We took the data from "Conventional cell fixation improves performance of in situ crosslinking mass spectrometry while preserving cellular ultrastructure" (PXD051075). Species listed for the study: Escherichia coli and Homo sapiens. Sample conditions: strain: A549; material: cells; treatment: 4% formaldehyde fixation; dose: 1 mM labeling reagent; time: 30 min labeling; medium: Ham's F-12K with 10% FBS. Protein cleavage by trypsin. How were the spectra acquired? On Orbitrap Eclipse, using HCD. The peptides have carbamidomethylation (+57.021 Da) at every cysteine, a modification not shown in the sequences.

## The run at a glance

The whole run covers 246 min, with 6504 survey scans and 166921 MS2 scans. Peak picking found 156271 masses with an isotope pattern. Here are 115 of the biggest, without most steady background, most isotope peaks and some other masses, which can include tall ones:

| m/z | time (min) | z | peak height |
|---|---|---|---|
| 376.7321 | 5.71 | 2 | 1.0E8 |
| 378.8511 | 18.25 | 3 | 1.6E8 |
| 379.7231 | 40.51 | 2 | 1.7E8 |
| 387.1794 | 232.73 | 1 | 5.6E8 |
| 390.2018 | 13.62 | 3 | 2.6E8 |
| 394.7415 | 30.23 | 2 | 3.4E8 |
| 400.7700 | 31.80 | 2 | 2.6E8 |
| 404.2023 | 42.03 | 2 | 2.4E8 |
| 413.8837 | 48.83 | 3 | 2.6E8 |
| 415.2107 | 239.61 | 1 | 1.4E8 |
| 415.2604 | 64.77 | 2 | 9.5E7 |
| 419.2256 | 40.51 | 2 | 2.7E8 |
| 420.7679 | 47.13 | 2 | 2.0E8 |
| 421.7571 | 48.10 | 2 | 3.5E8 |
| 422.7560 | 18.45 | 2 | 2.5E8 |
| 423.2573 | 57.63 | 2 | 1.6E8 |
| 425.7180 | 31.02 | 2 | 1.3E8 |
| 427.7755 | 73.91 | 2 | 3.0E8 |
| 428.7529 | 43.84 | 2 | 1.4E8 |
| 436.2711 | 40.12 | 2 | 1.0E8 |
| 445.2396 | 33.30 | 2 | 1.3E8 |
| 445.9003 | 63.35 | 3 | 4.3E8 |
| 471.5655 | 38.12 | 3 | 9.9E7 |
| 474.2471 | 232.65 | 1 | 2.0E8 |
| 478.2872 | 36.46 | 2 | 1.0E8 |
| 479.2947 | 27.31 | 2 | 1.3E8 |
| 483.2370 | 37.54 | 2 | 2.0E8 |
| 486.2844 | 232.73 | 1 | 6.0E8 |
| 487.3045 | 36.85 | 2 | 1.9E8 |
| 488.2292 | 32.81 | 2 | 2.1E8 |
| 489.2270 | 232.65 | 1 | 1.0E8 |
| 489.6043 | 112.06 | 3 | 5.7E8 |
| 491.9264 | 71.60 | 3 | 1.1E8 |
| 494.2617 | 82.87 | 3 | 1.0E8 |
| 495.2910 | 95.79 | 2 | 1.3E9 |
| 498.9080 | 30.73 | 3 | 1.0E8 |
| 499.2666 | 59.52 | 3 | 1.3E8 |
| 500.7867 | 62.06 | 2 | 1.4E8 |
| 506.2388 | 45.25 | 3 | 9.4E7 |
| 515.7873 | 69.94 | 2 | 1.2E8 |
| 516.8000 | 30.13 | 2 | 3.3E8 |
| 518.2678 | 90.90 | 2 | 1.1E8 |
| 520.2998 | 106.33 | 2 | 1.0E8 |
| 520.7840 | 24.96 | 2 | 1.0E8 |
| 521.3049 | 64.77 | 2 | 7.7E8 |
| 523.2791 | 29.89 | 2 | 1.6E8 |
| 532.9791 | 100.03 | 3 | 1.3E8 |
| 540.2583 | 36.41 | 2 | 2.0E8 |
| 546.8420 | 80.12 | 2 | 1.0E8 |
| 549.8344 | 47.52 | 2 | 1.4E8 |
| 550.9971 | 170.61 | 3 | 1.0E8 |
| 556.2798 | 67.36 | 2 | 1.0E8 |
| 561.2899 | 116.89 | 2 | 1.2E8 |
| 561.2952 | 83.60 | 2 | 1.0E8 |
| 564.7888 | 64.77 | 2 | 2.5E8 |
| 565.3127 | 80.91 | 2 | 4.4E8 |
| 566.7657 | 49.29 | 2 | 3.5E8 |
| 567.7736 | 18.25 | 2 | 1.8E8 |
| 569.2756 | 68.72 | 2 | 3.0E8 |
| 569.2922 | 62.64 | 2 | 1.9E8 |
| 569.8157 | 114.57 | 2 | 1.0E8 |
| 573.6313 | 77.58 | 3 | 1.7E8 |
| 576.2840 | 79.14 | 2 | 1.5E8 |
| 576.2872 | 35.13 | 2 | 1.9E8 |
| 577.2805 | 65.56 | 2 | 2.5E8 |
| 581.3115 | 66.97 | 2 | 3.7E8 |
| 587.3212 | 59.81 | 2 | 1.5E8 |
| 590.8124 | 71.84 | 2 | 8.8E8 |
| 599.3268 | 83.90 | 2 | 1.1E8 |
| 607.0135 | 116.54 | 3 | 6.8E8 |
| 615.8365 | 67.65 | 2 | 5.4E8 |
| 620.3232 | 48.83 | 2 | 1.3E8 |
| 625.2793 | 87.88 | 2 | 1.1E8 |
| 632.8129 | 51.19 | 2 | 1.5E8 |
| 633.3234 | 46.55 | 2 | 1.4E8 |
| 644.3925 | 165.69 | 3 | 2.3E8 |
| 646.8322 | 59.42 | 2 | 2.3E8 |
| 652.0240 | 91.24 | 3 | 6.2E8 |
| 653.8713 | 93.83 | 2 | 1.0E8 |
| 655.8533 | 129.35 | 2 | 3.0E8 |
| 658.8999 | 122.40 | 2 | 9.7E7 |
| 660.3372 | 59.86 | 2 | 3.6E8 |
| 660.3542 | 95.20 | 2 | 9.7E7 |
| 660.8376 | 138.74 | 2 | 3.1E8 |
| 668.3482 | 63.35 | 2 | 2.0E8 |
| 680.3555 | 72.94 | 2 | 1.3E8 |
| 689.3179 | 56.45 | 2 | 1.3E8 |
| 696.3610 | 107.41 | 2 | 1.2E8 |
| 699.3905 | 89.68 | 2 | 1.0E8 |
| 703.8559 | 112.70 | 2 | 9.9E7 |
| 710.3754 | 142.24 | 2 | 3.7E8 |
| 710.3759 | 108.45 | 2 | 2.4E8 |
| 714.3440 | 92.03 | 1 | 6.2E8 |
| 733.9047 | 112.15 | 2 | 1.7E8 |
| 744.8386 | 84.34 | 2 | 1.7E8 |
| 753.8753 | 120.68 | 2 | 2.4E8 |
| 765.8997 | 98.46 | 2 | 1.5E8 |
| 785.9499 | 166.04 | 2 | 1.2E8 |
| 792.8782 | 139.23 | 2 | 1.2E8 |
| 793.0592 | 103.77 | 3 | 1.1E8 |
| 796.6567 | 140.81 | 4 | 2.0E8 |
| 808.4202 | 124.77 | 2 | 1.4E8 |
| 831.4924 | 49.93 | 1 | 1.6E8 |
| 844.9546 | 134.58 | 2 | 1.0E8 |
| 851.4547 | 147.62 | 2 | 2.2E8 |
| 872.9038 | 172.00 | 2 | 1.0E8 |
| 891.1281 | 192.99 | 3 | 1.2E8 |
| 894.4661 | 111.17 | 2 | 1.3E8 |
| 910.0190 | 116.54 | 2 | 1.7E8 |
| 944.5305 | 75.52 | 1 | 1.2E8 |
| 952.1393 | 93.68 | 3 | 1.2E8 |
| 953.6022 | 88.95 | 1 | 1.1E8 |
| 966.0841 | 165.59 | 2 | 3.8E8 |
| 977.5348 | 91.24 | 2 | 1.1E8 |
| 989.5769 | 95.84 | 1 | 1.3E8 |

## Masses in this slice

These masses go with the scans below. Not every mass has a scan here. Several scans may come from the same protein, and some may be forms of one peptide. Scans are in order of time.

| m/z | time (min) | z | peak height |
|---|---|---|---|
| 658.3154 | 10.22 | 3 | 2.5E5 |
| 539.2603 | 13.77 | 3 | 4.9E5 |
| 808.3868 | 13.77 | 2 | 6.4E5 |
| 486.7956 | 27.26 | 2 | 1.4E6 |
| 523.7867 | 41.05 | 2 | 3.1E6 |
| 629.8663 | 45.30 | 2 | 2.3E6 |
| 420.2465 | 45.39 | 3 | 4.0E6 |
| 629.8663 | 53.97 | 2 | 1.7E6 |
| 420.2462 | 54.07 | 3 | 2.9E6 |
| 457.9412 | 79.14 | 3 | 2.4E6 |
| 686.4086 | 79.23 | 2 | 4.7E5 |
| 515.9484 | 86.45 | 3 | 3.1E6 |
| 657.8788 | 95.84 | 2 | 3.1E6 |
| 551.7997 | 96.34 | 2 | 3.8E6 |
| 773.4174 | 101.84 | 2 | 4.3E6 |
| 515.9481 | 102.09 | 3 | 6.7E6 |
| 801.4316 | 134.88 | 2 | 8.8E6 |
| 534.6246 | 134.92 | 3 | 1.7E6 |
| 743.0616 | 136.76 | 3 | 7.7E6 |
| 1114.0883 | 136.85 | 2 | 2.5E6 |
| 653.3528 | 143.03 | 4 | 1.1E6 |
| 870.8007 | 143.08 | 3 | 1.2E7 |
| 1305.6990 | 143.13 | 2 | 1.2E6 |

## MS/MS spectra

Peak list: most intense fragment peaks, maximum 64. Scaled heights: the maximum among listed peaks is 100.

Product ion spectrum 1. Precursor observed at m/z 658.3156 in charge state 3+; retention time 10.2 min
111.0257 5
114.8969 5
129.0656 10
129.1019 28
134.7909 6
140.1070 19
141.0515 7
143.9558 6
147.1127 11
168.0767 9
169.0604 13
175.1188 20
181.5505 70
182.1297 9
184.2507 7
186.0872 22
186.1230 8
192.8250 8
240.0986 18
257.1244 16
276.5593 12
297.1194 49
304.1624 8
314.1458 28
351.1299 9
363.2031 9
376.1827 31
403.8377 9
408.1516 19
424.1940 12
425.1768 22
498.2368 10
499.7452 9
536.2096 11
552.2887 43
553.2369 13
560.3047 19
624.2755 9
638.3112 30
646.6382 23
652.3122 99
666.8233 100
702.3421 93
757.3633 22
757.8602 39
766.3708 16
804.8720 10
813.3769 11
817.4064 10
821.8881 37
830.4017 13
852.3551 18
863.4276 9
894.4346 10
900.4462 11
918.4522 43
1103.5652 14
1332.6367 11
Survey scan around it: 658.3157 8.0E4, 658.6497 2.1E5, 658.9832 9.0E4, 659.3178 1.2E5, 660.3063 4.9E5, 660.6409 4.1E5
Ions assigned: [(666.82, "y13^2"), (652.31, "precursor-18^3"), (702.34, "y14^2"), (297.12, "b3-17"), (918.45, "y8"), (552.29, "y10^2"), (757.86, "y15-17^2"), (821.89, "y16-17^2"), (376.18, "y4"), (638.31, "y12^2"), (314.15, "b3"), (129.10, "y1-18"), (186.09, "b2"), (425.18, "b4-17"), (757.36, "y15-18^2"), (560.30, "y5"), (852.36, "b9-18"), (766.37, "y15^2"), (257.12, "QQ internal"), (1103.57, "y10"), (553.24, "b5-17"), (830.40, "y16^2"), (169.06, "b2-17"), (424.19, "b4-18"), (900.45, "y8-18"), (1332.64, "y13"), (147.11, "y1"), (894.43, "y17^2"), (129.07, "AG internal"), (817.41, "y7"), (624.28, "b6-17"), (168.08, "b2-18"), (186.12, "GK internal")]
Candidate: QGQQQAGGDGKTEQK[Propionyl]GGDK (90%)

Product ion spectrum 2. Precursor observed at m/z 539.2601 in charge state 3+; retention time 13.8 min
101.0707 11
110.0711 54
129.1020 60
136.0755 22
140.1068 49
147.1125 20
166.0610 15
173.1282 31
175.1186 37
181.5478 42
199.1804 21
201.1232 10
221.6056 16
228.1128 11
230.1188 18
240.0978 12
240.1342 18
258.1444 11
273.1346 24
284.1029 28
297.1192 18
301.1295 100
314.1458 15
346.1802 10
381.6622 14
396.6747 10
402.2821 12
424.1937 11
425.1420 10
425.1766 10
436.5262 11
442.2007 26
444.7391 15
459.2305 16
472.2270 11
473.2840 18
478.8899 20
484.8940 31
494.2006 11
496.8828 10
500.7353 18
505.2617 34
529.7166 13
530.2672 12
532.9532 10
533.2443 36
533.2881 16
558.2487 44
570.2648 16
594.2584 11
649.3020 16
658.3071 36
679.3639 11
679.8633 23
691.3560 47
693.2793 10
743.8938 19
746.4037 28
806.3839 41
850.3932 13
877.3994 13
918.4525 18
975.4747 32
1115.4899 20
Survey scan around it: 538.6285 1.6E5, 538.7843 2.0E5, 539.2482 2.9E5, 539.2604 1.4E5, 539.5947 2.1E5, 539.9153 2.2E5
Against scan 1, the neutral mass is about 357.17 Da lighter. Recurring here: scan 1's b3 and y1. Shifted by that mass: that scan's y10 to 746.40 (y6 here), y13 to 975.47 (y9 here).
Ions assigned: [(129.10, "y1-18"), (505.26, "y4"), (975.47, "y9"), (746.40, "y6"), (442.20, "b4"), (147.11, "y1"), (918.45, "y8"), (297.12, "b3-17"), (570.26, "b5"), (314.15, "b3"), (424.19, "b4-18"), (101.07, "a1"), (258.14, "y2-17"), (425.18, "b4-17")]
Candidate: QGQQQAGGDGK[Propionyl]TEQK (90%)

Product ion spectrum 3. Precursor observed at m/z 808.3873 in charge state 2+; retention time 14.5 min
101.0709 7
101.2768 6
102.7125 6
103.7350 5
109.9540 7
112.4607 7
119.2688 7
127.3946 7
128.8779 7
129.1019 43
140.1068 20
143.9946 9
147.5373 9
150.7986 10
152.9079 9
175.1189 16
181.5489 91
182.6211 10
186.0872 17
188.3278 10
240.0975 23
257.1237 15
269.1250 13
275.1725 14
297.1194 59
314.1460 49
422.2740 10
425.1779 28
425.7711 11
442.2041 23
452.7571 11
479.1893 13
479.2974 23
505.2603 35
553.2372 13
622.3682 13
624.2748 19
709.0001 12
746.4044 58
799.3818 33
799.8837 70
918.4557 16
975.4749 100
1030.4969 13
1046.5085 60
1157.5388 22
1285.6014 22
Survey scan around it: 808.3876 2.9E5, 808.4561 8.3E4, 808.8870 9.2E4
The same neutral mass as scan 2, at another charge. The peaks in common include that scan's b3, b4, y4, y6, y8 and y9.
Ions assigned: [(975.47, "y9"), (1046.51, "y10"), (297.12, "b3-17"), (746.40, "y6"), (314.15, "b3"), (129.10, "y1-18"), (505.26, "y4"), (799.38, "precursor-18^2"), (425.18, "b4-17"), (442.20, "b4"), (1157.54, "y11-17"), (1285.60, "y12-17"), (624.27, "b6-17"), (186.09, "b2"), (918.46, "y8"), (257.12, "QQ internal"), (275.17, "y2"), (553.24, "b5-17"), (101.07, "a1")]
Candidate: QGQQQAGGDGK[Propionyl]TEQK (90%)

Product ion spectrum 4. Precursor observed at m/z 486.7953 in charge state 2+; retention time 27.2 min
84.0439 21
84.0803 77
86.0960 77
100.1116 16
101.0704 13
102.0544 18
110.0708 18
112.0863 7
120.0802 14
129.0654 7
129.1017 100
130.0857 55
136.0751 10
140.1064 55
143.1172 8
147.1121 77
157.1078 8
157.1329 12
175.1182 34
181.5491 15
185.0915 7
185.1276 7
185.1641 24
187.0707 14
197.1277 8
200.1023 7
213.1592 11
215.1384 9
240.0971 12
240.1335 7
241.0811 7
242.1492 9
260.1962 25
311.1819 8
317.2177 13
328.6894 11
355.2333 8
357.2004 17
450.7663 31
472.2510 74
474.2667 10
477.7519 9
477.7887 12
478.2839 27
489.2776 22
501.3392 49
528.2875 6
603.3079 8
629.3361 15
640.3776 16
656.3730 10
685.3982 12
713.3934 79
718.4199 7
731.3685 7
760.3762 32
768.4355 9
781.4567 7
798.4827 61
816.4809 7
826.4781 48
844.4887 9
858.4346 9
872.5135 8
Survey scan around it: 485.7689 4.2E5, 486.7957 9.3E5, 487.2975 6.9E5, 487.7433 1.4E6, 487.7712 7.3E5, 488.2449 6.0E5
Ions assigned: [(129.10, "y1-18"), (713.39, "b6"), (84.08, "imm(K-17)"), (86.10, "imm(L/I)"), (147.11, "y1"), (472.25, "b4"), (798.48, "a7"), (130.09, "y1-17"), (501.34, "y4"), (826.48, "b7"), (478.28, "precursor-17^2"), (260.20, "y2"), (357.20, "b6^2"), (317.22, "y3"), (685.40, "a6"), (477.79, "precursor-18^2"), (328.69, "b5^2"), (656.37, "b5"), (242.15, "K[Propionyl]G internal"), (355.23, "K[Propionyl]GL internal"), (816.48, "y7"), (112.09, "imm(R-17)")]
Candidate: RLSDK[Propionyl]GLK (90%)

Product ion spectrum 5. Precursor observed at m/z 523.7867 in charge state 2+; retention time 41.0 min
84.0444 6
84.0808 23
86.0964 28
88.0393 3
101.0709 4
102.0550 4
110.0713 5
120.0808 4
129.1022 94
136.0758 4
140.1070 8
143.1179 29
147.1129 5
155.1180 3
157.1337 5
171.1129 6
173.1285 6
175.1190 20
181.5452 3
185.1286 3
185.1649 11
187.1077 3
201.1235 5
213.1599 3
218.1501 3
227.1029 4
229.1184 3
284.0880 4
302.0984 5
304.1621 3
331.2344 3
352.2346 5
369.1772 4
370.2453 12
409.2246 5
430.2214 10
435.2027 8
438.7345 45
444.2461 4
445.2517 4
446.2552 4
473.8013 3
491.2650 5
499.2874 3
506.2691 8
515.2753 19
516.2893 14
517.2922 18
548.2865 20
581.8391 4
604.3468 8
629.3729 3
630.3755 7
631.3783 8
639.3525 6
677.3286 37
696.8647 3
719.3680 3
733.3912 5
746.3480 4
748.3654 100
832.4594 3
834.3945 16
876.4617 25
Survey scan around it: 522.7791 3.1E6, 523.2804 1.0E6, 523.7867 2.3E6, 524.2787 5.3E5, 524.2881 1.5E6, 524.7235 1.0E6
Ions assigned: [(748.37, "y6"), (438.73, "y7^2"), (677.33, "y5"), (143.12, "a2"), (86.10, "imm(L/I)"), (876.46, "y7"), (84.08, "imm(K-17)"), (548.29, "y4"), (175.12, "y1"), (515.28, "precursor-17^2"), (370.25, "b4"), (430.22, "y7-17^2"), (435.20, "y3"), (171.11, "b2"), (84.04, "imm(E-18)"), (352.23, "b4-18"), (102.06, "imm(E)"), (304.16, "y2"), (499.29, "b5")]
Candidate: GLKAELMER (99%)
Probably mixed in: EGDLIAAQAR (2+), giving b3 302.10, y4 445.25, y5 516.29, y6 629.37

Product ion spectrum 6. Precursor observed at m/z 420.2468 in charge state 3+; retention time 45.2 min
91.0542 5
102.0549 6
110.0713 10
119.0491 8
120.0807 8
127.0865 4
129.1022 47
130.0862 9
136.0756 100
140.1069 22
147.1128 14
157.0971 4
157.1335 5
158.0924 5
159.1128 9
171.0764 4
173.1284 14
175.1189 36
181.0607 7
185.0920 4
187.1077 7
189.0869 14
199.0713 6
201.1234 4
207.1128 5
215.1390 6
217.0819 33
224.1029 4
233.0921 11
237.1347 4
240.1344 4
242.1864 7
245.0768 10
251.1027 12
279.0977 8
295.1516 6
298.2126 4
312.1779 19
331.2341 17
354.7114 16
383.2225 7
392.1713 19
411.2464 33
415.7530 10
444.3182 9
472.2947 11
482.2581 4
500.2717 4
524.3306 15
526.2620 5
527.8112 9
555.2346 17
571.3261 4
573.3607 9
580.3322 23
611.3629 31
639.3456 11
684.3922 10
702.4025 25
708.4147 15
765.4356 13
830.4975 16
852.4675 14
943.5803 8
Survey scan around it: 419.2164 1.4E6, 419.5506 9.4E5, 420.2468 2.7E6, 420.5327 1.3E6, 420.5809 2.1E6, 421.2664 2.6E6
Ions assigned: [(129.10, "y1-18"), (702.40, "y5"), (580.33, "y9^2"), (331.23, "y2"), (830.50, "y6"), (147.11, "y1"), (472.29, "y7^2"), (684.39, "y5-18"), (415.75, "y6^2"), (527.81, "y8-18^2"), (130.09, "y1-17"), (159.11, "a2"), (573.36, "y4"), (444.32, "y3"), (943.58, "y7"), (187.11, "b2"), (102.05, "imm(E)"), (571.33, "y9-18^2"), (500.27, "ELKE internal")]
Candidate: VSELKEELK[Propionyl]K (90%)

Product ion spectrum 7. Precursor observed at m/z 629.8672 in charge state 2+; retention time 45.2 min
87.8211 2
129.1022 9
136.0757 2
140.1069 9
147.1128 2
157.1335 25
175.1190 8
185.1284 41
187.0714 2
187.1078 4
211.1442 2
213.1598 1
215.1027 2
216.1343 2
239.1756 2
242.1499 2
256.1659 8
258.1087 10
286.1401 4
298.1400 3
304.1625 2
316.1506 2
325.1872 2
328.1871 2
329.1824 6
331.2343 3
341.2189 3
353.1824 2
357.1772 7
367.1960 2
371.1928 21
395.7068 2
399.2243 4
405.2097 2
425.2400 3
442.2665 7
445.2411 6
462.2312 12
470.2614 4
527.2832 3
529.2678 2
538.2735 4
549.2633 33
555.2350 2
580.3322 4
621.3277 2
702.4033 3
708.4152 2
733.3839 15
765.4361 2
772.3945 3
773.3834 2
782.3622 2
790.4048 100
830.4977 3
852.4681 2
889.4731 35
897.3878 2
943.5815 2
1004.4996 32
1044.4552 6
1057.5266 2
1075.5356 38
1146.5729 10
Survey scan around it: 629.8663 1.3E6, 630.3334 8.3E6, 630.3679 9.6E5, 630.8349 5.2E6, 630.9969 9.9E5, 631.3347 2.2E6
Ions assigned: [(129.10, "y1-18"), (187.11, "b2"), (580.33, "y9^2"), (830.50, "y6"), (702.40, "y5"), (298.14, "b3-18"), (331.23, "y2"), (147.11, "y1"), (316.15, "b3"), (943.58, "y7")]
Candidate: VSELKEELK[Propionyl]K (40%); else something else (60%)

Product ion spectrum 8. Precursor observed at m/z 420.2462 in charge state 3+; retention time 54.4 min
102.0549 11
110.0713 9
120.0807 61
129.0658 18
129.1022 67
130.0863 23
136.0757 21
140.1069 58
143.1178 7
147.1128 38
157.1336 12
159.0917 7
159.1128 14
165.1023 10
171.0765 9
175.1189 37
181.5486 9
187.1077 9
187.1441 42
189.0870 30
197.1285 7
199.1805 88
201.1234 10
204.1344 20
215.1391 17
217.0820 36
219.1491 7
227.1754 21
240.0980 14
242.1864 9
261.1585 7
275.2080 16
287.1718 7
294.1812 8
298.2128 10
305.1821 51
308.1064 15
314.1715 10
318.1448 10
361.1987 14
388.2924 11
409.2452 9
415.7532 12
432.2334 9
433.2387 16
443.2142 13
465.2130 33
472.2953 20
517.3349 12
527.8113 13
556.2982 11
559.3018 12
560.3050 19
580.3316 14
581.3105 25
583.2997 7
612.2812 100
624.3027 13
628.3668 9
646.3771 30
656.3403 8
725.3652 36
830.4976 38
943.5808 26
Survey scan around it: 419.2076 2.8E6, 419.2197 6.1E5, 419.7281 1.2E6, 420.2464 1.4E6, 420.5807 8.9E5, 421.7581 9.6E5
Same precursor as scan 6, but 9 min later. A modification may sit on another residue here, which would move the fragments between the two sites. Recurring here: that scan's b2, y1, y6, y6^2, y7, y7^2 and y9^2.
Ions assigned: [(129.10, "y1-18"), (830.50, "y6"), (147.11, "y1"), (725.37, "b6-17"), (646.38, "y5"), (943.58, "y7"), (130.09, "y1-17"), (472.30, "y7^2"), (275.21, "y2"), (580.33, "y9^2"), (159.11, "a2"), (527.81, "y8-18^2"), (443.21, "K[Propionyl]EE internal"), (415.75, "y6^2"), (517.33, "y4"), (388.29, "y3"), (102.05, "imm(E)"), (556.30, "ELK[Propionyl]E internal"), (187.11, "b2"), (628.37, "y5-18")]
Candidate: VSELK[Propionyl]EELKK (90%)

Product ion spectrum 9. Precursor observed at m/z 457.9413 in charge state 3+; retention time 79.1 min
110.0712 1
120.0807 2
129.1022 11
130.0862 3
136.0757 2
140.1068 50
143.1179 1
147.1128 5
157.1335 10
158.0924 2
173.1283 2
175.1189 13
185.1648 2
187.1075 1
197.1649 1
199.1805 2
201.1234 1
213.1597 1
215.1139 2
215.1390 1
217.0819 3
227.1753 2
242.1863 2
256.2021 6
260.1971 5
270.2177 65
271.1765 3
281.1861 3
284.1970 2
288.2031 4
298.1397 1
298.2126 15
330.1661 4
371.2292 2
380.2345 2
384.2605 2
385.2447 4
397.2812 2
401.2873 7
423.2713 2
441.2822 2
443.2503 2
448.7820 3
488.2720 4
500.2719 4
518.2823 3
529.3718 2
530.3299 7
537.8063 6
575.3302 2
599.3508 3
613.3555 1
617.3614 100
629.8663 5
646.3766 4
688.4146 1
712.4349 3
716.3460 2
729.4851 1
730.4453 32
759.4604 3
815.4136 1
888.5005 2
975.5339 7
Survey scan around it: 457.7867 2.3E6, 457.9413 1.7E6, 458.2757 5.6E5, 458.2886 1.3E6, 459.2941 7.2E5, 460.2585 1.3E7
Ions assigned: [(270.22, "a2"), (298.21, "b2"), (129.10, "y1-18"), (975.53, "y8"), (537.81, "y9^2"), (147.11, "y1"), (629.87, "y10^2"), (260.20, "y2"), (330.17, "SEL internal"), (488.27, "y8^2"), (500.27, "y4-18"), (646.38, "y5"), (281.19, "b2-17"), (518.28, "y4"), (130.09, "y1-17"), (759.46, "y6"), (380.23, "y6^2"), (397.28, "b3"), (888.50, "y7"), (242.19, "y2-18"), (371.23, "y3-18"), (613.36, "b5")]
Candidate: LK[Propionyl]VSELKEELK (90%)

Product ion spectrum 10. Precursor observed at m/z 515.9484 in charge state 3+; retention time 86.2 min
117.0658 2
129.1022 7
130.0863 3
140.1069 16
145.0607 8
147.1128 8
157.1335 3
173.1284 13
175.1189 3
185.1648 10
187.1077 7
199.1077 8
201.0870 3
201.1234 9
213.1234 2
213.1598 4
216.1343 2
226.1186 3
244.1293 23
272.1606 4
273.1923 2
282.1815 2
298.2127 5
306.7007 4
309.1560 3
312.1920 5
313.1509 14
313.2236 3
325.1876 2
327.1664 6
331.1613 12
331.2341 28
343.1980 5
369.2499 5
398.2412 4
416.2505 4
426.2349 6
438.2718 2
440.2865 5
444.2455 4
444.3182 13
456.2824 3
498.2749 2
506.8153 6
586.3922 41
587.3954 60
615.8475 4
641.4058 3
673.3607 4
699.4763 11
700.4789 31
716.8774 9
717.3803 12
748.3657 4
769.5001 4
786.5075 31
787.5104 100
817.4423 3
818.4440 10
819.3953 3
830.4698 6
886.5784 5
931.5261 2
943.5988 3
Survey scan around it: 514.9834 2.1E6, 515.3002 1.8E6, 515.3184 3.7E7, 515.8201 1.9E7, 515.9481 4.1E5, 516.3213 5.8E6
Ions assigned: [(173.13, "a2"), (717.38, "y12^2 M+1"), (716.88, "y12^2"), (201.12, "b2"), (426.23, "b4-18"), (615.85, "y10^2"), (416.25, "a4"), (748.37, "y6"), (673.36, "y11^2"), (444.25, "b4"), (175.12, "y1")]
Candidate: LSDKGLK[Propionyl]AELMER (30%); else something else (70%)

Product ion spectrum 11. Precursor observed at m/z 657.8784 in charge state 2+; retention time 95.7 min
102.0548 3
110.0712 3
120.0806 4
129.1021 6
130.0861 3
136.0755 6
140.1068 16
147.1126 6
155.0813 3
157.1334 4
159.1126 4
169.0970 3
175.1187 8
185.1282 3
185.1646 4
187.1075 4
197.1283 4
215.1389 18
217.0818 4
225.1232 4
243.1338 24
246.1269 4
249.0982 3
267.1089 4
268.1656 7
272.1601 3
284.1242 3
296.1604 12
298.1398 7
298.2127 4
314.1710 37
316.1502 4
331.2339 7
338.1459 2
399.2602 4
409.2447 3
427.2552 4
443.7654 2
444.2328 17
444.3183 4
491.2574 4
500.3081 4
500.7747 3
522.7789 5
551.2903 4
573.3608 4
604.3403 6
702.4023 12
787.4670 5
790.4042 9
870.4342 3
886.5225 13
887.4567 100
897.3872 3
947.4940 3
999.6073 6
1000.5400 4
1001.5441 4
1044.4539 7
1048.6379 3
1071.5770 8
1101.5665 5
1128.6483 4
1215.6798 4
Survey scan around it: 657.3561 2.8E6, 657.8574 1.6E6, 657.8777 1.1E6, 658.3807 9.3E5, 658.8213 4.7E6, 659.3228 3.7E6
Compared with scan 6, this peptide measures about 56.02 Da heavier. The peaks in common include that scan's b2, y1, y2, y3, y4 and y5. Shifted by that mass, divided by the ion's charge: that scan's y6 to 886.52, y6^2 to 443.77, y7 to 999.61, y7^2 to 500.31.
Ions assigned: [(886.52, "y6"), (702.40, "y5"), (331.23, "y2"), (298.14, "b3-18"), (999.61, "y7"), (129.10, "y1-18"), (147.11, "y1"), (573.36, "y4"), (1128.65, "y8"), (1215.68, "y9"), (444.32, "y3"), (316.15, "b3"), (187.11, "b2"), (159.11, "a2"), (500.31, "y7^2"), (169.10, "b2-18"), (102.05, "imm(E)"), (130.09, "y1-17"), (443.77, "y6^2")]
Candidate: VSELK[Propionyl]EELK[Propionyl]K (90%)

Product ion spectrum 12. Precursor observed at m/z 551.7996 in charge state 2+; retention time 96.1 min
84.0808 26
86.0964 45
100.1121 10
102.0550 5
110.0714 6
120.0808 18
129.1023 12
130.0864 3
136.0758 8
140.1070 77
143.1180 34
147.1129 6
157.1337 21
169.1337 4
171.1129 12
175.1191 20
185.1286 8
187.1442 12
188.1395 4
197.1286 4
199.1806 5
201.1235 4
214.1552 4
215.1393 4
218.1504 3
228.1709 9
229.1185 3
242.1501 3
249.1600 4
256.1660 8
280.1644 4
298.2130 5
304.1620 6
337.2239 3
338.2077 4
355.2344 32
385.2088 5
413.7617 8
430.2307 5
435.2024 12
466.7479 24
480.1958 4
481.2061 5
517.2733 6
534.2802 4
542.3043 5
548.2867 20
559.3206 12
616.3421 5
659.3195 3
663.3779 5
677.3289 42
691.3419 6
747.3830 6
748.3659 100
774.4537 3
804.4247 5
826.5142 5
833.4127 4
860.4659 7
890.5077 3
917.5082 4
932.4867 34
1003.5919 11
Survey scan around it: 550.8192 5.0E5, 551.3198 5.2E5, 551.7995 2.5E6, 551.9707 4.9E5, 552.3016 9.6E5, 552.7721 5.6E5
Compared with scan 5, this peptide measures about 56.03 Da heavier. Shared peaks include scan 5's b2, y1, y2, y3, y4, y5 and y6. Moved by the same mass, divided by the ion's charge: that scan's y7 to 932.49, y7^2 to 466.75.
Ions assigned: [(748.37, "y6"), (86.10, "imm(L/I)"), (677.33, "y5"), (143.12, "a2"), (932.49, "y7"), (355.23, "b3"), (466.75, "y7^2"), (175.12, "y1"), (548.29, "y4"), (171.11, "b2"), (435.20, "y3"), (228.17, "K[Propionyl]A-28 internal"), (256.17, "K[Propionyl]A internal"), (304.16, "y2"), (102.06, "imm(E)"), (385.21, "K[Propionyl]AE internal"), (298.21, "LK[Propionyl] internal"), (338.21, "b3-17"), (659.32, "y5-18"), (337.22, "b3-18")]
Candidate: GLK[Propionyl]AELMER (90%)

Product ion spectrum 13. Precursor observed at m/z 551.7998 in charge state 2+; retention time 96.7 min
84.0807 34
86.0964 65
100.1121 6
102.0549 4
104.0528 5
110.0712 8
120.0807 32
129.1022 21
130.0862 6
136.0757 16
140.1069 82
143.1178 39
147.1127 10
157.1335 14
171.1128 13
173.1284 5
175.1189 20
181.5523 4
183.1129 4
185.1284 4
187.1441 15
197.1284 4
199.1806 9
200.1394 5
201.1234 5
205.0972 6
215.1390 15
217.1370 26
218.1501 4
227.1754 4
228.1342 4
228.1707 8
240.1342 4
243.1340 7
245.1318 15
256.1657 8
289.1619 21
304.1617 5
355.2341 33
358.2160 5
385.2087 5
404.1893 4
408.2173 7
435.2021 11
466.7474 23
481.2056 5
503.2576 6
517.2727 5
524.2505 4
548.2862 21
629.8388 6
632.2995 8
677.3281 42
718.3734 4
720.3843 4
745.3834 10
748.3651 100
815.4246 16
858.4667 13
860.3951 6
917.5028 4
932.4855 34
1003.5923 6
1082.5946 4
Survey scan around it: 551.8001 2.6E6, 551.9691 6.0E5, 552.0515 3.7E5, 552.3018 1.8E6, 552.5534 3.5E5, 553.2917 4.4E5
The same precursor as scan 12. The peaks in common include scan 12's y1, y2, y3, y4, y5, y6, y7 and y7^2.
Ions assigned: [(748.37, "y6"), (86.10, "imm(L/I)"), (677.33, "y5"), (143.12, "a2"), (932.49, "y7"), (355.23, "b3"), (217.14, "LM-28 internal"), (466.75, "y7^2"), (548.29, "y4"), (175.12, "y1"), (245.13, "LM internal"), (215.14, "EL-28 internal"), (171.11, "b2"), (435.20, "y3"), (228.17, "K[Propionyl]A-28 internal"), (256.17, "K[Propionyl]A internal"), (243.13, "EL internal"), (104.05, "imm(M)"), (385.21, "K[Propionyl]AE internal"), (304.16, "y2"), (102.05, "imm(E)")]
Candidate: GLK[Propionyl]AELMER (90%)

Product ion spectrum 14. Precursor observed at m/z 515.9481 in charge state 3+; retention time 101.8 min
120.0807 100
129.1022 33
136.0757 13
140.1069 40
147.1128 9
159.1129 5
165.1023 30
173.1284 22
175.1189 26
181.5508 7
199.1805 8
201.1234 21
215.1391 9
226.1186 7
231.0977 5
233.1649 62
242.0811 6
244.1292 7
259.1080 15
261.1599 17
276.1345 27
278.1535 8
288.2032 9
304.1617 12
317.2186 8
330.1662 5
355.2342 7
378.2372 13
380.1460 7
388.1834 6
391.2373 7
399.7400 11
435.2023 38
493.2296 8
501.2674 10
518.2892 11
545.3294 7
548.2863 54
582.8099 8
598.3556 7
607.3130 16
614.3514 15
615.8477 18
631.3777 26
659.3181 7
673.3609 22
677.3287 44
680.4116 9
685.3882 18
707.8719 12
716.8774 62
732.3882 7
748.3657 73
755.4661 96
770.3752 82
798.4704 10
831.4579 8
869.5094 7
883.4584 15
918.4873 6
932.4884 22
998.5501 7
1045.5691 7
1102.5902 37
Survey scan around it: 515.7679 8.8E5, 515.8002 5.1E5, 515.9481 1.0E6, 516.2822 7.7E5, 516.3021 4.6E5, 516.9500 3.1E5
Relative to scan 13, the neutral mass is about 443.24 Da heavier. Recurring here: that scan's y1, y2, y3, y4, y5, y6 and y7. Shifted by that mass: scan 13's b2 to 614.35 (b6 here), b3 to 798.47 (b7 here).
Ions assigned: [(748.37, "y6"), (716.88, "y12^2"), (548.29, "y4"), (677.33, "y5"), (435.20, "y3"), (1102.59, "y9"), (175.12, "y1"), (932.49, "y7"), (673.36, "y11^2"), (173.13, "a2"), (201.12, "b2"), (615.85, "y10^2"), (614.35, "b6"), (304.16, "y2"), (707.87, "y12-18^2"), (399.74, "b7^2"), (501.27, "b5"), (798.47, "b7"), (1045.57, "y8"), (998.55, "b9"), (244.13, "DK internal"), (355.23, "GLK[Propionyl] internal"), (869.51, "b8"), (659.32, "y5-18"), (388.18, "SDKG internal"), (330.17, "y5-18^2")]
Candidate: LSDKGLK[Propionyl]AELMER (90%)

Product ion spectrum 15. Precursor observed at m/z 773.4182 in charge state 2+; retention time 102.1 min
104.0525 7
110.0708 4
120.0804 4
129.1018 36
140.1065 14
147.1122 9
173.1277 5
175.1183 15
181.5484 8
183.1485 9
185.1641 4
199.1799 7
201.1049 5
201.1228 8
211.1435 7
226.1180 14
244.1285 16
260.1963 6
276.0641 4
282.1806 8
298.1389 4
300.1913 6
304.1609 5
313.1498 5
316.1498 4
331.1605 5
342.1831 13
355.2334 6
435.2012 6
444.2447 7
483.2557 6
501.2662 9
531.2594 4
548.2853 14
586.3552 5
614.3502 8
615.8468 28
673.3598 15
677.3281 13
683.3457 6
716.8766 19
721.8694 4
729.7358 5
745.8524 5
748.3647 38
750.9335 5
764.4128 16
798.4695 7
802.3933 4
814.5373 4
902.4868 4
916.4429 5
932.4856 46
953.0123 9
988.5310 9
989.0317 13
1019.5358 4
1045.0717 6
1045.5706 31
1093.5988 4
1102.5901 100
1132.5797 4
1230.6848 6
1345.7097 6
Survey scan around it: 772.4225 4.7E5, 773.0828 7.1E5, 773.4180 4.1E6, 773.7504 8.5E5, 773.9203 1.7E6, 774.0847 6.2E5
Same neutral mass as scan 14, at another charge and at about the same time. The peaks in common include that scan's y5, y6, y7, y8, y9, y10^2, y11^2 and y12^2.
Ions assigned: [(1102.59, "y9"), (932.49, "y7"), (748.36, "y6"), (1045.57, "y8"), (615.85, "y10^2"), (716.88, "y12^2"), (764.41, "precursor-18^2"), (244.13, "DK internal"), (673.36, "y11^2"), (175.12, "y1"), (548.29, "y4"), (677.33, "y5"), (501.27, "b5"), (201.12, "b2"), (614.35, "b6"), (444.24, "b4"), (798.47, "b7"), (104.05, "imm(M)"), (1345.71, "y11"), (435.20, "y3"), (1230.68, "y10"), (483.26, "b5-18"), (355.23, "GLK[Propionyl] internal"), (331.16, "SDK internal"), (173.13, "a2"), (304.16, "y2"), (313.15, "SDK-18 internal"), (586.36, "a6"), (298.14, "b3-18"), (316.15, "b3"), (531.26, "y4-17")]
Candidate: LSDKGLK[Propionyl]AELMER (90%)

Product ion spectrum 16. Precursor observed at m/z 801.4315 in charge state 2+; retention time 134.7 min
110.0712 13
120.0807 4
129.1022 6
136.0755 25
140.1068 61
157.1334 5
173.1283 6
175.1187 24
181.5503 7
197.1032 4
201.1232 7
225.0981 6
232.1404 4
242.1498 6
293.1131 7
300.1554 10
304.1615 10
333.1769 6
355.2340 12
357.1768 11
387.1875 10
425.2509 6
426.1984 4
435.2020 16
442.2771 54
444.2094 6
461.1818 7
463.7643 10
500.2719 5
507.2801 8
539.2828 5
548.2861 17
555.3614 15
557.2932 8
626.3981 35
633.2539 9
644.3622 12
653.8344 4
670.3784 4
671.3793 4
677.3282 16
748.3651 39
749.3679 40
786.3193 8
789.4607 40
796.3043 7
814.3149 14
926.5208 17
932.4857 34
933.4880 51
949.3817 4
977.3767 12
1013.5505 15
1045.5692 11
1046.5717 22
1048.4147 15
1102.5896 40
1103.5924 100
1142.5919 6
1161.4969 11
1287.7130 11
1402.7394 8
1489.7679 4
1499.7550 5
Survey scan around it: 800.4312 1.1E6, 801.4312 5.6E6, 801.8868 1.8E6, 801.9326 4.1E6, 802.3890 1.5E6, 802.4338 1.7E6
Against scan 14, the neutral mass is about 56.03 Da heavier. Shared peaks include scan 14's y2, y3, y4, y5, y6, y7, y8 and y9. Moved by the same mass: scan 14's b5 to 557.29, b6 to 670.38.
Ions assigned: [(1102.59, "y9"), (748.37, "y6"), (932.49, "y7"), (175.12, "y1"), (548.29, "y4"), (677.33, "y5"), (435.20, "y3"), (355.23, "K[Propionyl]GL internal"), (357.18, "DK[Propionyl]G internal"), (1045.57, "y8"), (304.16, "y2"), (387.19, "SDK[Propionyl] internal"), (557.29, "b5"), (201.12, "b2"), (444.21, "SDK[Propionyl]G internal"), (173.13, "a2"), (500.27, "b4"), (539.28, "b5-18"), (670.38, "b6")]
Candidate: LSDK[Propionyl]GLK[Propionyl]AELMER (90%)

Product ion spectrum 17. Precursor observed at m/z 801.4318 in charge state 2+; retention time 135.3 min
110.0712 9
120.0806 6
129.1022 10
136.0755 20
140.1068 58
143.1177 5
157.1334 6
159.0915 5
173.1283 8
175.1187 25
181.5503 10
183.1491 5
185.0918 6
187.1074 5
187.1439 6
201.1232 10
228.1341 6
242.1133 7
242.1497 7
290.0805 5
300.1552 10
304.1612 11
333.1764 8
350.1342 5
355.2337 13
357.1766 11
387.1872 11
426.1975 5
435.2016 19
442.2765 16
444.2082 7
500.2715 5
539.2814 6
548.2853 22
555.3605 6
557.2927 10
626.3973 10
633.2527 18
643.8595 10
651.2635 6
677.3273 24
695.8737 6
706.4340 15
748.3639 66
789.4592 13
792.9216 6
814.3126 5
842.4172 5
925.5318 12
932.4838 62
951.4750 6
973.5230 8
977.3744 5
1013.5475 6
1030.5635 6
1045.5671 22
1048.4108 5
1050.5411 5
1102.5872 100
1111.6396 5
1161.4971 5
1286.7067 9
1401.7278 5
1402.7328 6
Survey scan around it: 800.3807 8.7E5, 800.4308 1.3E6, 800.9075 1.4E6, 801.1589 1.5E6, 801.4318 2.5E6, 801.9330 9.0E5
The same precursor as scan 16. Shared peaks include scan 16's y2, y3, y4, y5, y6, y7, y8 and y9.
Ions assigned: [(1102.59, "y9"), (748.36, "y6"), (932.48, "y7"), (175.12, "y1"), (677.33, "y5"), (1045.57, "y8"), (548.29, "y4"), (435.20, "y3"), (355.23, "K[Propionyl]GL internal"), (925.53, "b8"), (387.19, "SDK[Propionyl] internal"), (357.18, "DK[Propionyl]G internal"), (304.16, "y2"), (300.16, "DK[Propionyl] internal"), (643.86, "y10^2"), (557.29, "b5"), (201.12, "b2"), (1286.71, "y10"), (173.13, "a2"), (242.15, "K[Propionyl]G internal"), (444.21, "SDK[Propionyl]G internal"), (1402.73, "y11 M+1"), (539.28, "b5-18"), (792.92, "precursor-17^2"), (1401.73, "y11"), (500.27, "b4")]
Candidate: LSDK[Propionyl]GLK[Propionyl]AELMER (90%)

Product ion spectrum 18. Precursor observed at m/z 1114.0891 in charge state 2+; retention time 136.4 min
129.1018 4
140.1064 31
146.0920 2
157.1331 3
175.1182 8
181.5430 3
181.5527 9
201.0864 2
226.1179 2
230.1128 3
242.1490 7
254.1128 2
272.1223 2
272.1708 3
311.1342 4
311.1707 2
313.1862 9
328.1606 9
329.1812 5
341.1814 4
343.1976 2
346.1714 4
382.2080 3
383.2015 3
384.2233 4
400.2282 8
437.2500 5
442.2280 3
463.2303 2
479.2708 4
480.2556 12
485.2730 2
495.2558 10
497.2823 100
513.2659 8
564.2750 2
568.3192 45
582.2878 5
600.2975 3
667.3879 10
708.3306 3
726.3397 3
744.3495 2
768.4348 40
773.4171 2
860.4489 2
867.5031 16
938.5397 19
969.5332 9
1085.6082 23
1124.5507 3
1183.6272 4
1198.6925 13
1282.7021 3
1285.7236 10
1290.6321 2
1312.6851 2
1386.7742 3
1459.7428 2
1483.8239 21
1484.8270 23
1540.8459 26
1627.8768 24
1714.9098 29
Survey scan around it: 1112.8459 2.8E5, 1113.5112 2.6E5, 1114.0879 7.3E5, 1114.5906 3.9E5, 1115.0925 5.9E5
Ions assigned: [(497.28, "y5"), (568.32, "y6"), (768.43, "y8"), (1714.91, "y18"), (1540.85, "y16"), (1627.88, "y17"), (1085.61, "y11"), (1484.83, "y15 M+1"), (1483.82, "y15"), (938.54, "y10"), (867.50, "y9"), (1198.69, "y12"), (480.26, "y5-17"), (1285.72, "y13"), (495.26, "b5-18"), (667.39, "y7"), (313.19, "AGK[Propionyl] internal"), (969.53, "y20-18^2"), (400.23, "y4"), (175.12, "y1"), (513.27, "b5"), (242.15, "GK[Propionyl] internal"), (582.29, "b6-18"), (329.18, "GK[Propionyl]S internal"), (311.13, "b4-18"), (384.22, "AAGK[Propionyl] internal"), (726.34, "b8-18"), (600.30, "b6"), (1386.77, "y14"), (383.20, "y4-17"), (1124.55, "b12-18"), (1459.74, "b15"), (226.12, "PGA internal"), (254.11, "b3-18"), (272.12, "b3"), (485.27, "a5"), (201.09, "b2"), (744.35, "b8"), (311.17, "GK[Propionyl]S-18 internal")]
Candidate: EAAGK[Propionyl]SSGPTSLFAVTVAPPGAR (90%)

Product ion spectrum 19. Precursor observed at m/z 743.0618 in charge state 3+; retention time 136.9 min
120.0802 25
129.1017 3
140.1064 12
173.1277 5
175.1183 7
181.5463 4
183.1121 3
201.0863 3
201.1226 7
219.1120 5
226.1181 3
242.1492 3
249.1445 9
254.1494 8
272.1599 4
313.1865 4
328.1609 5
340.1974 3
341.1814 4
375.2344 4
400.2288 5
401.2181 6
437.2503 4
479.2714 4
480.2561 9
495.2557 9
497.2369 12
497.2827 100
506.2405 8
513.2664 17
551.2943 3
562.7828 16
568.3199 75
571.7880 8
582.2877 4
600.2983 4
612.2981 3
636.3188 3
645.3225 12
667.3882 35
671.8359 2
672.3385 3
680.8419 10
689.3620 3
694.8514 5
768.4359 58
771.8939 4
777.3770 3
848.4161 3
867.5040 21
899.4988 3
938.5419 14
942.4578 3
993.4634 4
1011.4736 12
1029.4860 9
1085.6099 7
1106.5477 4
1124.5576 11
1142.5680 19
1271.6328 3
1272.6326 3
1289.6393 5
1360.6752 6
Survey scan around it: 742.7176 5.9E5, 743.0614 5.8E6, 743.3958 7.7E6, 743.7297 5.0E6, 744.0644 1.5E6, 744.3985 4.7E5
Same neutral mass as scan 18, at another charge and at about the same time. The peaks in common include scan 18's y4, y5, y6, y7, y8, y9, y10 and y11.
Ions assigned: [(497.28, "y5"), (568.32, "y6"), (768.44, "y8"), (667.39, "y7"), (120.08, "imm(F)"), (867.50, "y9"), (1142.57, "b12"), (513.27, "b5"), (562.78, "b12-18^2"), (938.54, "y10"), (1011.47, "b11-18"), (645.32, "b13^2"), (1124.56, "b12-18"), (680.84, "b14^2"), (495.26, "b5-18"), (1029.49, "b11"), (480.26, "y5-17"), (249.14, "y5^2"), (506.24, "b11-18^2"), (571.79, "b12^2"), (254.15, "K[Propionyl]S-18 internal"), (201.12, "SL internal"), (1085.61, "y11"), (175.12, "y1"), (1360.68, "b14"), (400.23, "y4"), (1289.64, "b13"), (173.13, "SL-28 internal"), (219.11, "FA internal"), (272.16, "K[Propionyl]S internal"), (582.29, "b6-18"), (313.19, "AGK[Propionyl] internal"), (771.89, "b16-18^2"), (600.30, "b6"), (242.15, "GK[Propionyl] internal"), (942.46, "b10"), (636.32, "b13-18^2"), (551.29, "y6-17"), (201.09, "b2"), (1272.63, "b13-18 M+1"), (183.11, "SL-18 internal"), (1271.63, "b13-18"), (672.34, "b14-18^2 M+1"), (226.12, "PGA internal"), (671.84, "b14-18^2")]
Candidate: EAAGK[Propionyl]SSGPTSLFAVTVAPPGAR (60%); else something else (40%)

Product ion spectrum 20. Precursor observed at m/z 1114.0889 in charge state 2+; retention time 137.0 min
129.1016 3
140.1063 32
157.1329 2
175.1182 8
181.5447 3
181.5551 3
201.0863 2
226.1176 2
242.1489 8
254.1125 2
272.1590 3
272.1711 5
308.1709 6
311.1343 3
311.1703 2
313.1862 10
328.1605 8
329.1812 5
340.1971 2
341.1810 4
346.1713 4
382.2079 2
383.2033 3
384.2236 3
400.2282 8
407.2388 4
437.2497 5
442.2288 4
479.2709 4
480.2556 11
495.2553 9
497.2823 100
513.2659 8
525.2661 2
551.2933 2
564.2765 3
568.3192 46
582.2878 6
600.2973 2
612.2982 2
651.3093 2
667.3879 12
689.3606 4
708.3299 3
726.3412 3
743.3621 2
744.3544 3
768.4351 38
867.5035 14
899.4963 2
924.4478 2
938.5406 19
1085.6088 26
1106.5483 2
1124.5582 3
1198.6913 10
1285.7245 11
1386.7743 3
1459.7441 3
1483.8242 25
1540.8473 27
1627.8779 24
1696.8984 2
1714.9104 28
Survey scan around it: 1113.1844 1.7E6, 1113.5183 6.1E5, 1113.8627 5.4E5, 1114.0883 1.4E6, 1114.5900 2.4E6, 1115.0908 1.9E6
The same precursor as scan 18. The peaks in common include scan 18's y11, y12, y13, y14, y15, y16, y17 and y18.
Ions assigned: [(497.28, "y5"), (568.32, "y6"), (768.44, "y8"), (1714.91, "y18"), (1540.85, "y16"), (1085.61, "y11"), (1483.82, "y15"), (1627.88, "y17"), (938.54, "y10"), (867.50, "y9"), (667.39, "y7"), (1285.72, "y13"), (480.26, "y5-17"), (1198.69, "y12"), (313.19, "AGK[Propionyl] internal"), (495.26, "b5-18"), (175.12, "y1"), (242.15, "GK[Propionyl] internal"), (400.23, "y4"), (513.27, "b5"), (582.29, "b6-18"), (329.18, "GK[Propionyl]S internal"), (311.13, "b4-18"), (744.35, "b8"), (726.34, "b8-18"), (1124.56, "b12-18"), (383.20, "y4-17"), (384.22, "AAGK[Propionyl] internal"), (1386.77, "y14"), (1459.74, "b15"), (272.16, "K[Propionyl]S internal"), (226.12, "PGA internal"), (311.17, "GK[Propionyl]S-18 internal"), (254.11, "b3-18"), (201.09, "b2"), (924.45, "b10-18"), (551.29, "y6-17"), (600.30, "b6"), (1696.90, "y18-18")]
Candidate: EAAGK[Propionyl]SSGPTSLFAVTVAPPGAR (90%)

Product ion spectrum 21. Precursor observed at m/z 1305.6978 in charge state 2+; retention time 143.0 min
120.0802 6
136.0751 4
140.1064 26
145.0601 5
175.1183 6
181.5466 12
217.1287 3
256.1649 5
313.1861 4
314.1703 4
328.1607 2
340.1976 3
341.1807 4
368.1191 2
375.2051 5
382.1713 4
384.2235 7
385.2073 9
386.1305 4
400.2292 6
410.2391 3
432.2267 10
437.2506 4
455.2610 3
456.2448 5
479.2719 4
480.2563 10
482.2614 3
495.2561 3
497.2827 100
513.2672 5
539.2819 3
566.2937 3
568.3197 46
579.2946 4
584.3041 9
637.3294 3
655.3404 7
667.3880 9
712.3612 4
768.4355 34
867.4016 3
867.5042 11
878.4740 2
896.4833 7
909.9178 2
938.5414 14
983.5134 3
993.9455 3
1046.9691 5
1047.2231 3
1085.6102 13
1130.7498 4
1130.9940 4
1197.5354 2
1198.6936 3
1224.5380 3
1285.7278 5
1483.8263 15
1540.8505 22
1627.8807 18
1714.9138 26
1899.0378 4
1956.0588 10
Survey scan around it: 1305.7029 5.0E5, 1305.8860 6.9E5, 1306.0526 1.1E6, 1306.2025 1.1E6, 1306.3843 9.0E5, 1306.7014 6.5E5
Compared with scan 18, the neutral mass is about 383.22 Da heavier. Shared peaks include scan 18's y10, y11, y12, y13, y15, y16, y17 and y18. Shifted by that mass: that scan's b2 to 584.30 (b6 here), b3 to 655.34 (b7 here), b5 to 896.48 (b9 here), b6 to 983.51 (b10 here).
Ions assigned: [(497.28, "y5"), (568.32, "y6"), (768.44, "y8"), (1714.91, "y18"), (1540.85, "y16"), (1627.88, "y17"), (1483.83, "y15"), (938.54, "y10"), (1085.61, "y11"), (867.50, "y9"), (480.26, "y5-17"), (1956.06, "y20"), (667.39, "y7"), (385.21, "AK[Propionyl]E internal"), (584.30, "b6"), (896.48, "b9"), (384.22, "b4"), (655.34, "b7"), (175.12, "y1"), (400.23, "y4"), (120.08, "imm(F)"), (1285.73, "y13"), (513.27, "b5"), (256.16, "AK[Propionyl] internal"), (145.06, "SG internal"), (456.24, "AAK[Propionyl]E internal"), (314.17, "K[Propionyl]E internal"), (313.19, "AGK[Propionyl] internal"), (1899.04, "y19"), (712.36, "b8"), (1198.69, "y12"), (495.26, "b5-18"), (566.29, "b6-18"), (983.51, "b10"), (637.33, "b7-18"), (878.47, "b9-18")]
Candidate: GAAK[Propionyl]EAAGK[Propionyl]SSGPTSLFAVTVAPPGAR (90%)

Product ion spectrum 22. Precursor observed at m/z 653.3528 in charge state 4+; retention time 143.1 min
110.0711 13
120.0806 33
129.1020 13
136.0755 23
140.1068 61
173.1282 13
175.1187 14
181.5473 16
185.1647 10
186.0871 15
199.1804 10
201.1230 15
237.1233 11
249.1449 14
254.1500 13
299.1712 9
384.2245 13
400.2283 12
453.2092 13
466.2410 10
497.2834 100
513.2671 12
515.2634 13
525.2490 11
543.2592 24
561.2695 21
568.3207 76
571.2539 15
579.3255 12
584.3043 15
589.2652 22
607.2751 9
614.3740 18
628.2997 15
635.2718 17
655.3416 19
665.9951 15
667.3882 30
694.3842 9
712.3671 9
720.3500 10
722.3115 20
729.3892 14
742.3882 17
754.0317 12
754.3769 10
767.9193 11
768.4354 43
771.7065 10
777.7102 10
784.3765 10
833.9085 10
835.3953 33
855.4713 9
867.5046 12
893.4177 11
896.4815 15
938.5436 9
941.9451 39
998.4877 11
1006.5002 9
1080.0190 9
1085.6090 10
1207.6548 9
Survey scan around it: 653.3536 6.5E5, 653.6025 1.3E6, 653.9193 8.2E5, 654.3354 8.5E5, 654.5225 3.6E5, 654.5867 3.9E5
Same neutral mass as scan 21, at another charge and at about the same time. Recurring here: that scan's y4, y5, y6, y7, y8, y9, y10 and y11.
Ions assigned: [(497.28, "y5"), (568.32, "y6"), (768.44, "y8"), (120.08, "imm(F)"), (667.39, "y7"), (655.34, "b7"), (584.30, "b6"), (896.48, "b9"), (249.14, "y5^2"), (175.12, "y1"), (384.22, "b4"), (867.50, "y9"), (400.23, "y4"), (513.27, "b5"), (1085.61, "y11"), (712.37, "b8"), (938.54, "y10")]
Candidate: GAAK[Propionyl]EAAGK[Propionyl]SSGPTSLFAVTVAPPGAR (85%); else something else (15%)

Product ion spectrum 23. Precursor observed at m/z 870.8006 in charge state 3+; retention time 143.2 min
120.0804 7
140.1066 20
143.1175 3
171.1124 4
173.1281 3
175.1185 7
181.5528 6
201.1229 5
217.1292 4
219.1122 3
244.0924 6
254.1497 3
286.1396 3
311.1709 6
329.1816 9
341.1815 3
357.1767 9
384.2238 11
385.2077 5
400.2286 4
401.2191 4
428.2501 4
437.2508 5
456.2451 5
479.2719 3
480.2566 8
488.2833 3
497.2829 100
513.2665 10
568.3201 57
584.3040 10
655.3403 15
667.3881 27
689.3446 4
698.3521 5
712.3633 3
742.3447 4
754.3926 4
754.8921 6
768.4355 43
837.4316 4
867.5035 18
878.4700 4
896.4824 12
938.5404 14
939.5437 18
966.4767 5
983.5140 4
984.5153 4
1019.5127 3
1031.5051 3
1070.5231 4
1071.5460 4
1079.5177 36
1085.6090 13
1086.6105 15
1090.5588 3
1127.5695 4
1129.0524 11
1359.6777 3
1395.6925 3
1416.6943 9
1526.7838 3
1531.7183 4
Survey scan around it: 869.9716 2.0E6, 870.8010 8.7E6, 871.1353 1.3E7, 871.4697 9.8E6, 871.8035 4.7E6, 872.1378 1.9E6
Same neutral mass as scan 21, at another charge and at about the same time. Recurring here: scan 21's y4, y5, y6, y7, y8, y9, y10 and y11.
Ions assigned: [(497.28, "y5"), (568.32, "y6"), (768.44, "y8"), (667.39, "y7"), (867.50, "y9"), (1086.61, "y11 M+1"), (655.34, "b7"), (938.54, "y10"), (1085.61, "y11"), (896.48, "b9"), (384.22, "b4"), (584.30, "b6"), (513.27, "b5"), (329.18, "GK[Propionyl]S internal"), (480.26, "y5-17"), (175.12, "y1"), (120.08, "imm(F)"), (311.17, "GK[Propionyl]S-18 internal"), (754.89, "b16-18^2 M+1"), (456.25, "AAK[Propionyl]E internal"), (385.21, "AK[Propionyl]E internal"), (201.12, "SL internal"), (984.52, "b10 M+1"), (400.23, "y4"), (878.47, "b9-18"), (1127.57, "b12"), (171.11, "AV internal"), (983.51, "b10"), (754.39, "b16-18^2"), (712.36, "b8"), (219.11, "FA internal"), (143.12, "AV-28 internal"), (173.13, "SL-28 internal"), (286.14, "PTS internal")]
Candidate: GAAK[Propionyl]EAAGK[Propionyl]SSGPTSLFAVTVAPPGAR (85%); else something else (15%)

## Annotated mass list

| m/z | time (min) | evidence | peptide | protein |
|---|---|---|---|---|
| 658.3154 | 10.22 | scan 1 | QGQQQAGGDGKTEQK[Propionyl]GGDK | a variant or close relative of HNRNPU |
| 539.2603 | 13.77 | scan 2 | QGQQQAGGDGK[Propionyl]TEQK | a variant or close relative of HNRNPU |
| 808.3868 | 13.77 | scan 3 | QGQQQAGGDGK[Propionyl]TEQK | a variant or close relative of HNRNPU |
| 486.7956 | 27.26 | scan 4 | RLSDK[Propionyl]GLK | HNRNPU |
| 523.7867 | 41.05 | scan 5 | GLKAELMER | HNRNPU |
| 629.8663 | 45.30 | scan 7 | VSELKEELK[Propionyl]K (only a guess) | HNRNPU, if the peptide is right |
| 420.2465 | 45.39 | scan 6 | VSELKEELK[Propionyl]K | HNRNPU |
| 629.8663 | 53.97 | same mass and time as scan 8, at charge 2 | VSELK[Propionyl]EELKK | HNRNPU |
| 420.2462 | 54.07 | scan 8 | VSELK[Propionyl]EELKK | HNRNPU |
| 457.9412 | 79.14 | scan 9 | LK[Propionyl]VSELKEELK | HNRNPU |
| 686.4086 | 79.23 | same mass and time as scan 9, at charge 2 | LK[Propionyl]VSELKEELK | HNRNPU |
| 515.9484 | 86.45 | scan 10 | LSDKGLK[Propionyl]AELMER (only a guess) | HNRNPU, if the peptide is right |
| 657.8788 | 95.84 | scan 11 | VSELK[Propionyl]EELK[Propionyl]K | HNRNPU |
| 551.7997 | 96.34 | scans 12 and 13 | GLK[Propionyl]AELMER | HNRNPU |
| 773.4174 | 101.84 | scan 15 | LSDKGLK[Propionyl]AELMER | HNRNPU |
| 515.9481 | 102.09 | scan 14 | LSDKGLK[Propionyl]AELMER | HNRNPU |
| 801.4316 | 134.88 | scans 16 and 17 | LSDK[Propionyl]GLK[Propionyl]AELMER | HNRNPU |
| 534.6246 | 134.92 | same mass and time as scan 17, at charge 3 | LSDK[Propionyl]GLK[Propionyl]AELMER | HNRNPU |
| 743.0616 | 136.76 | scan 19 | EAAGK[Propionyl]SSGPTSLFAVTVAPPGAR (uncertain) | HNRNPU, if the peptide is right |
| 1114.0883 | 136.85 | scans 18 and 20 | EAAGK[Propionyl]SSGPTSLFAVTVAPPGAR | HNRNPU |
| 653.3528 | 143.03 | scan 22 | GAAK[Propionyl]EAAGK[Propionyl]SSGPTSLFAVTVAPPGAR | HNRNPU |
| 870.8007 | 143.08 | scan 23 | GAAK[Propionyl]EAAGK[Propionyl]SSGPTSLFAVTVAPPGAR | HNRNPU |
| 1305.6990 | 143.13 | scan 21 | GAAK[Propionyl]EAAGK[Propionyl]SSGPTSLFAVTVAPPGAR | HNRNPU |

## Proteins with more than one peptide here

- Scans 1, 2, 3, 4, 5, 6, 8, 9, 11, 12, 13, 14, 15, 16, 17, 18, 20, 21, 22 and 23: 9 peptides of Heterogeneous nuclear ribonucleoprotein U (HNRNPU, Q00839) or of its close relatives. Scans 7, 10 and 19 may belong here too.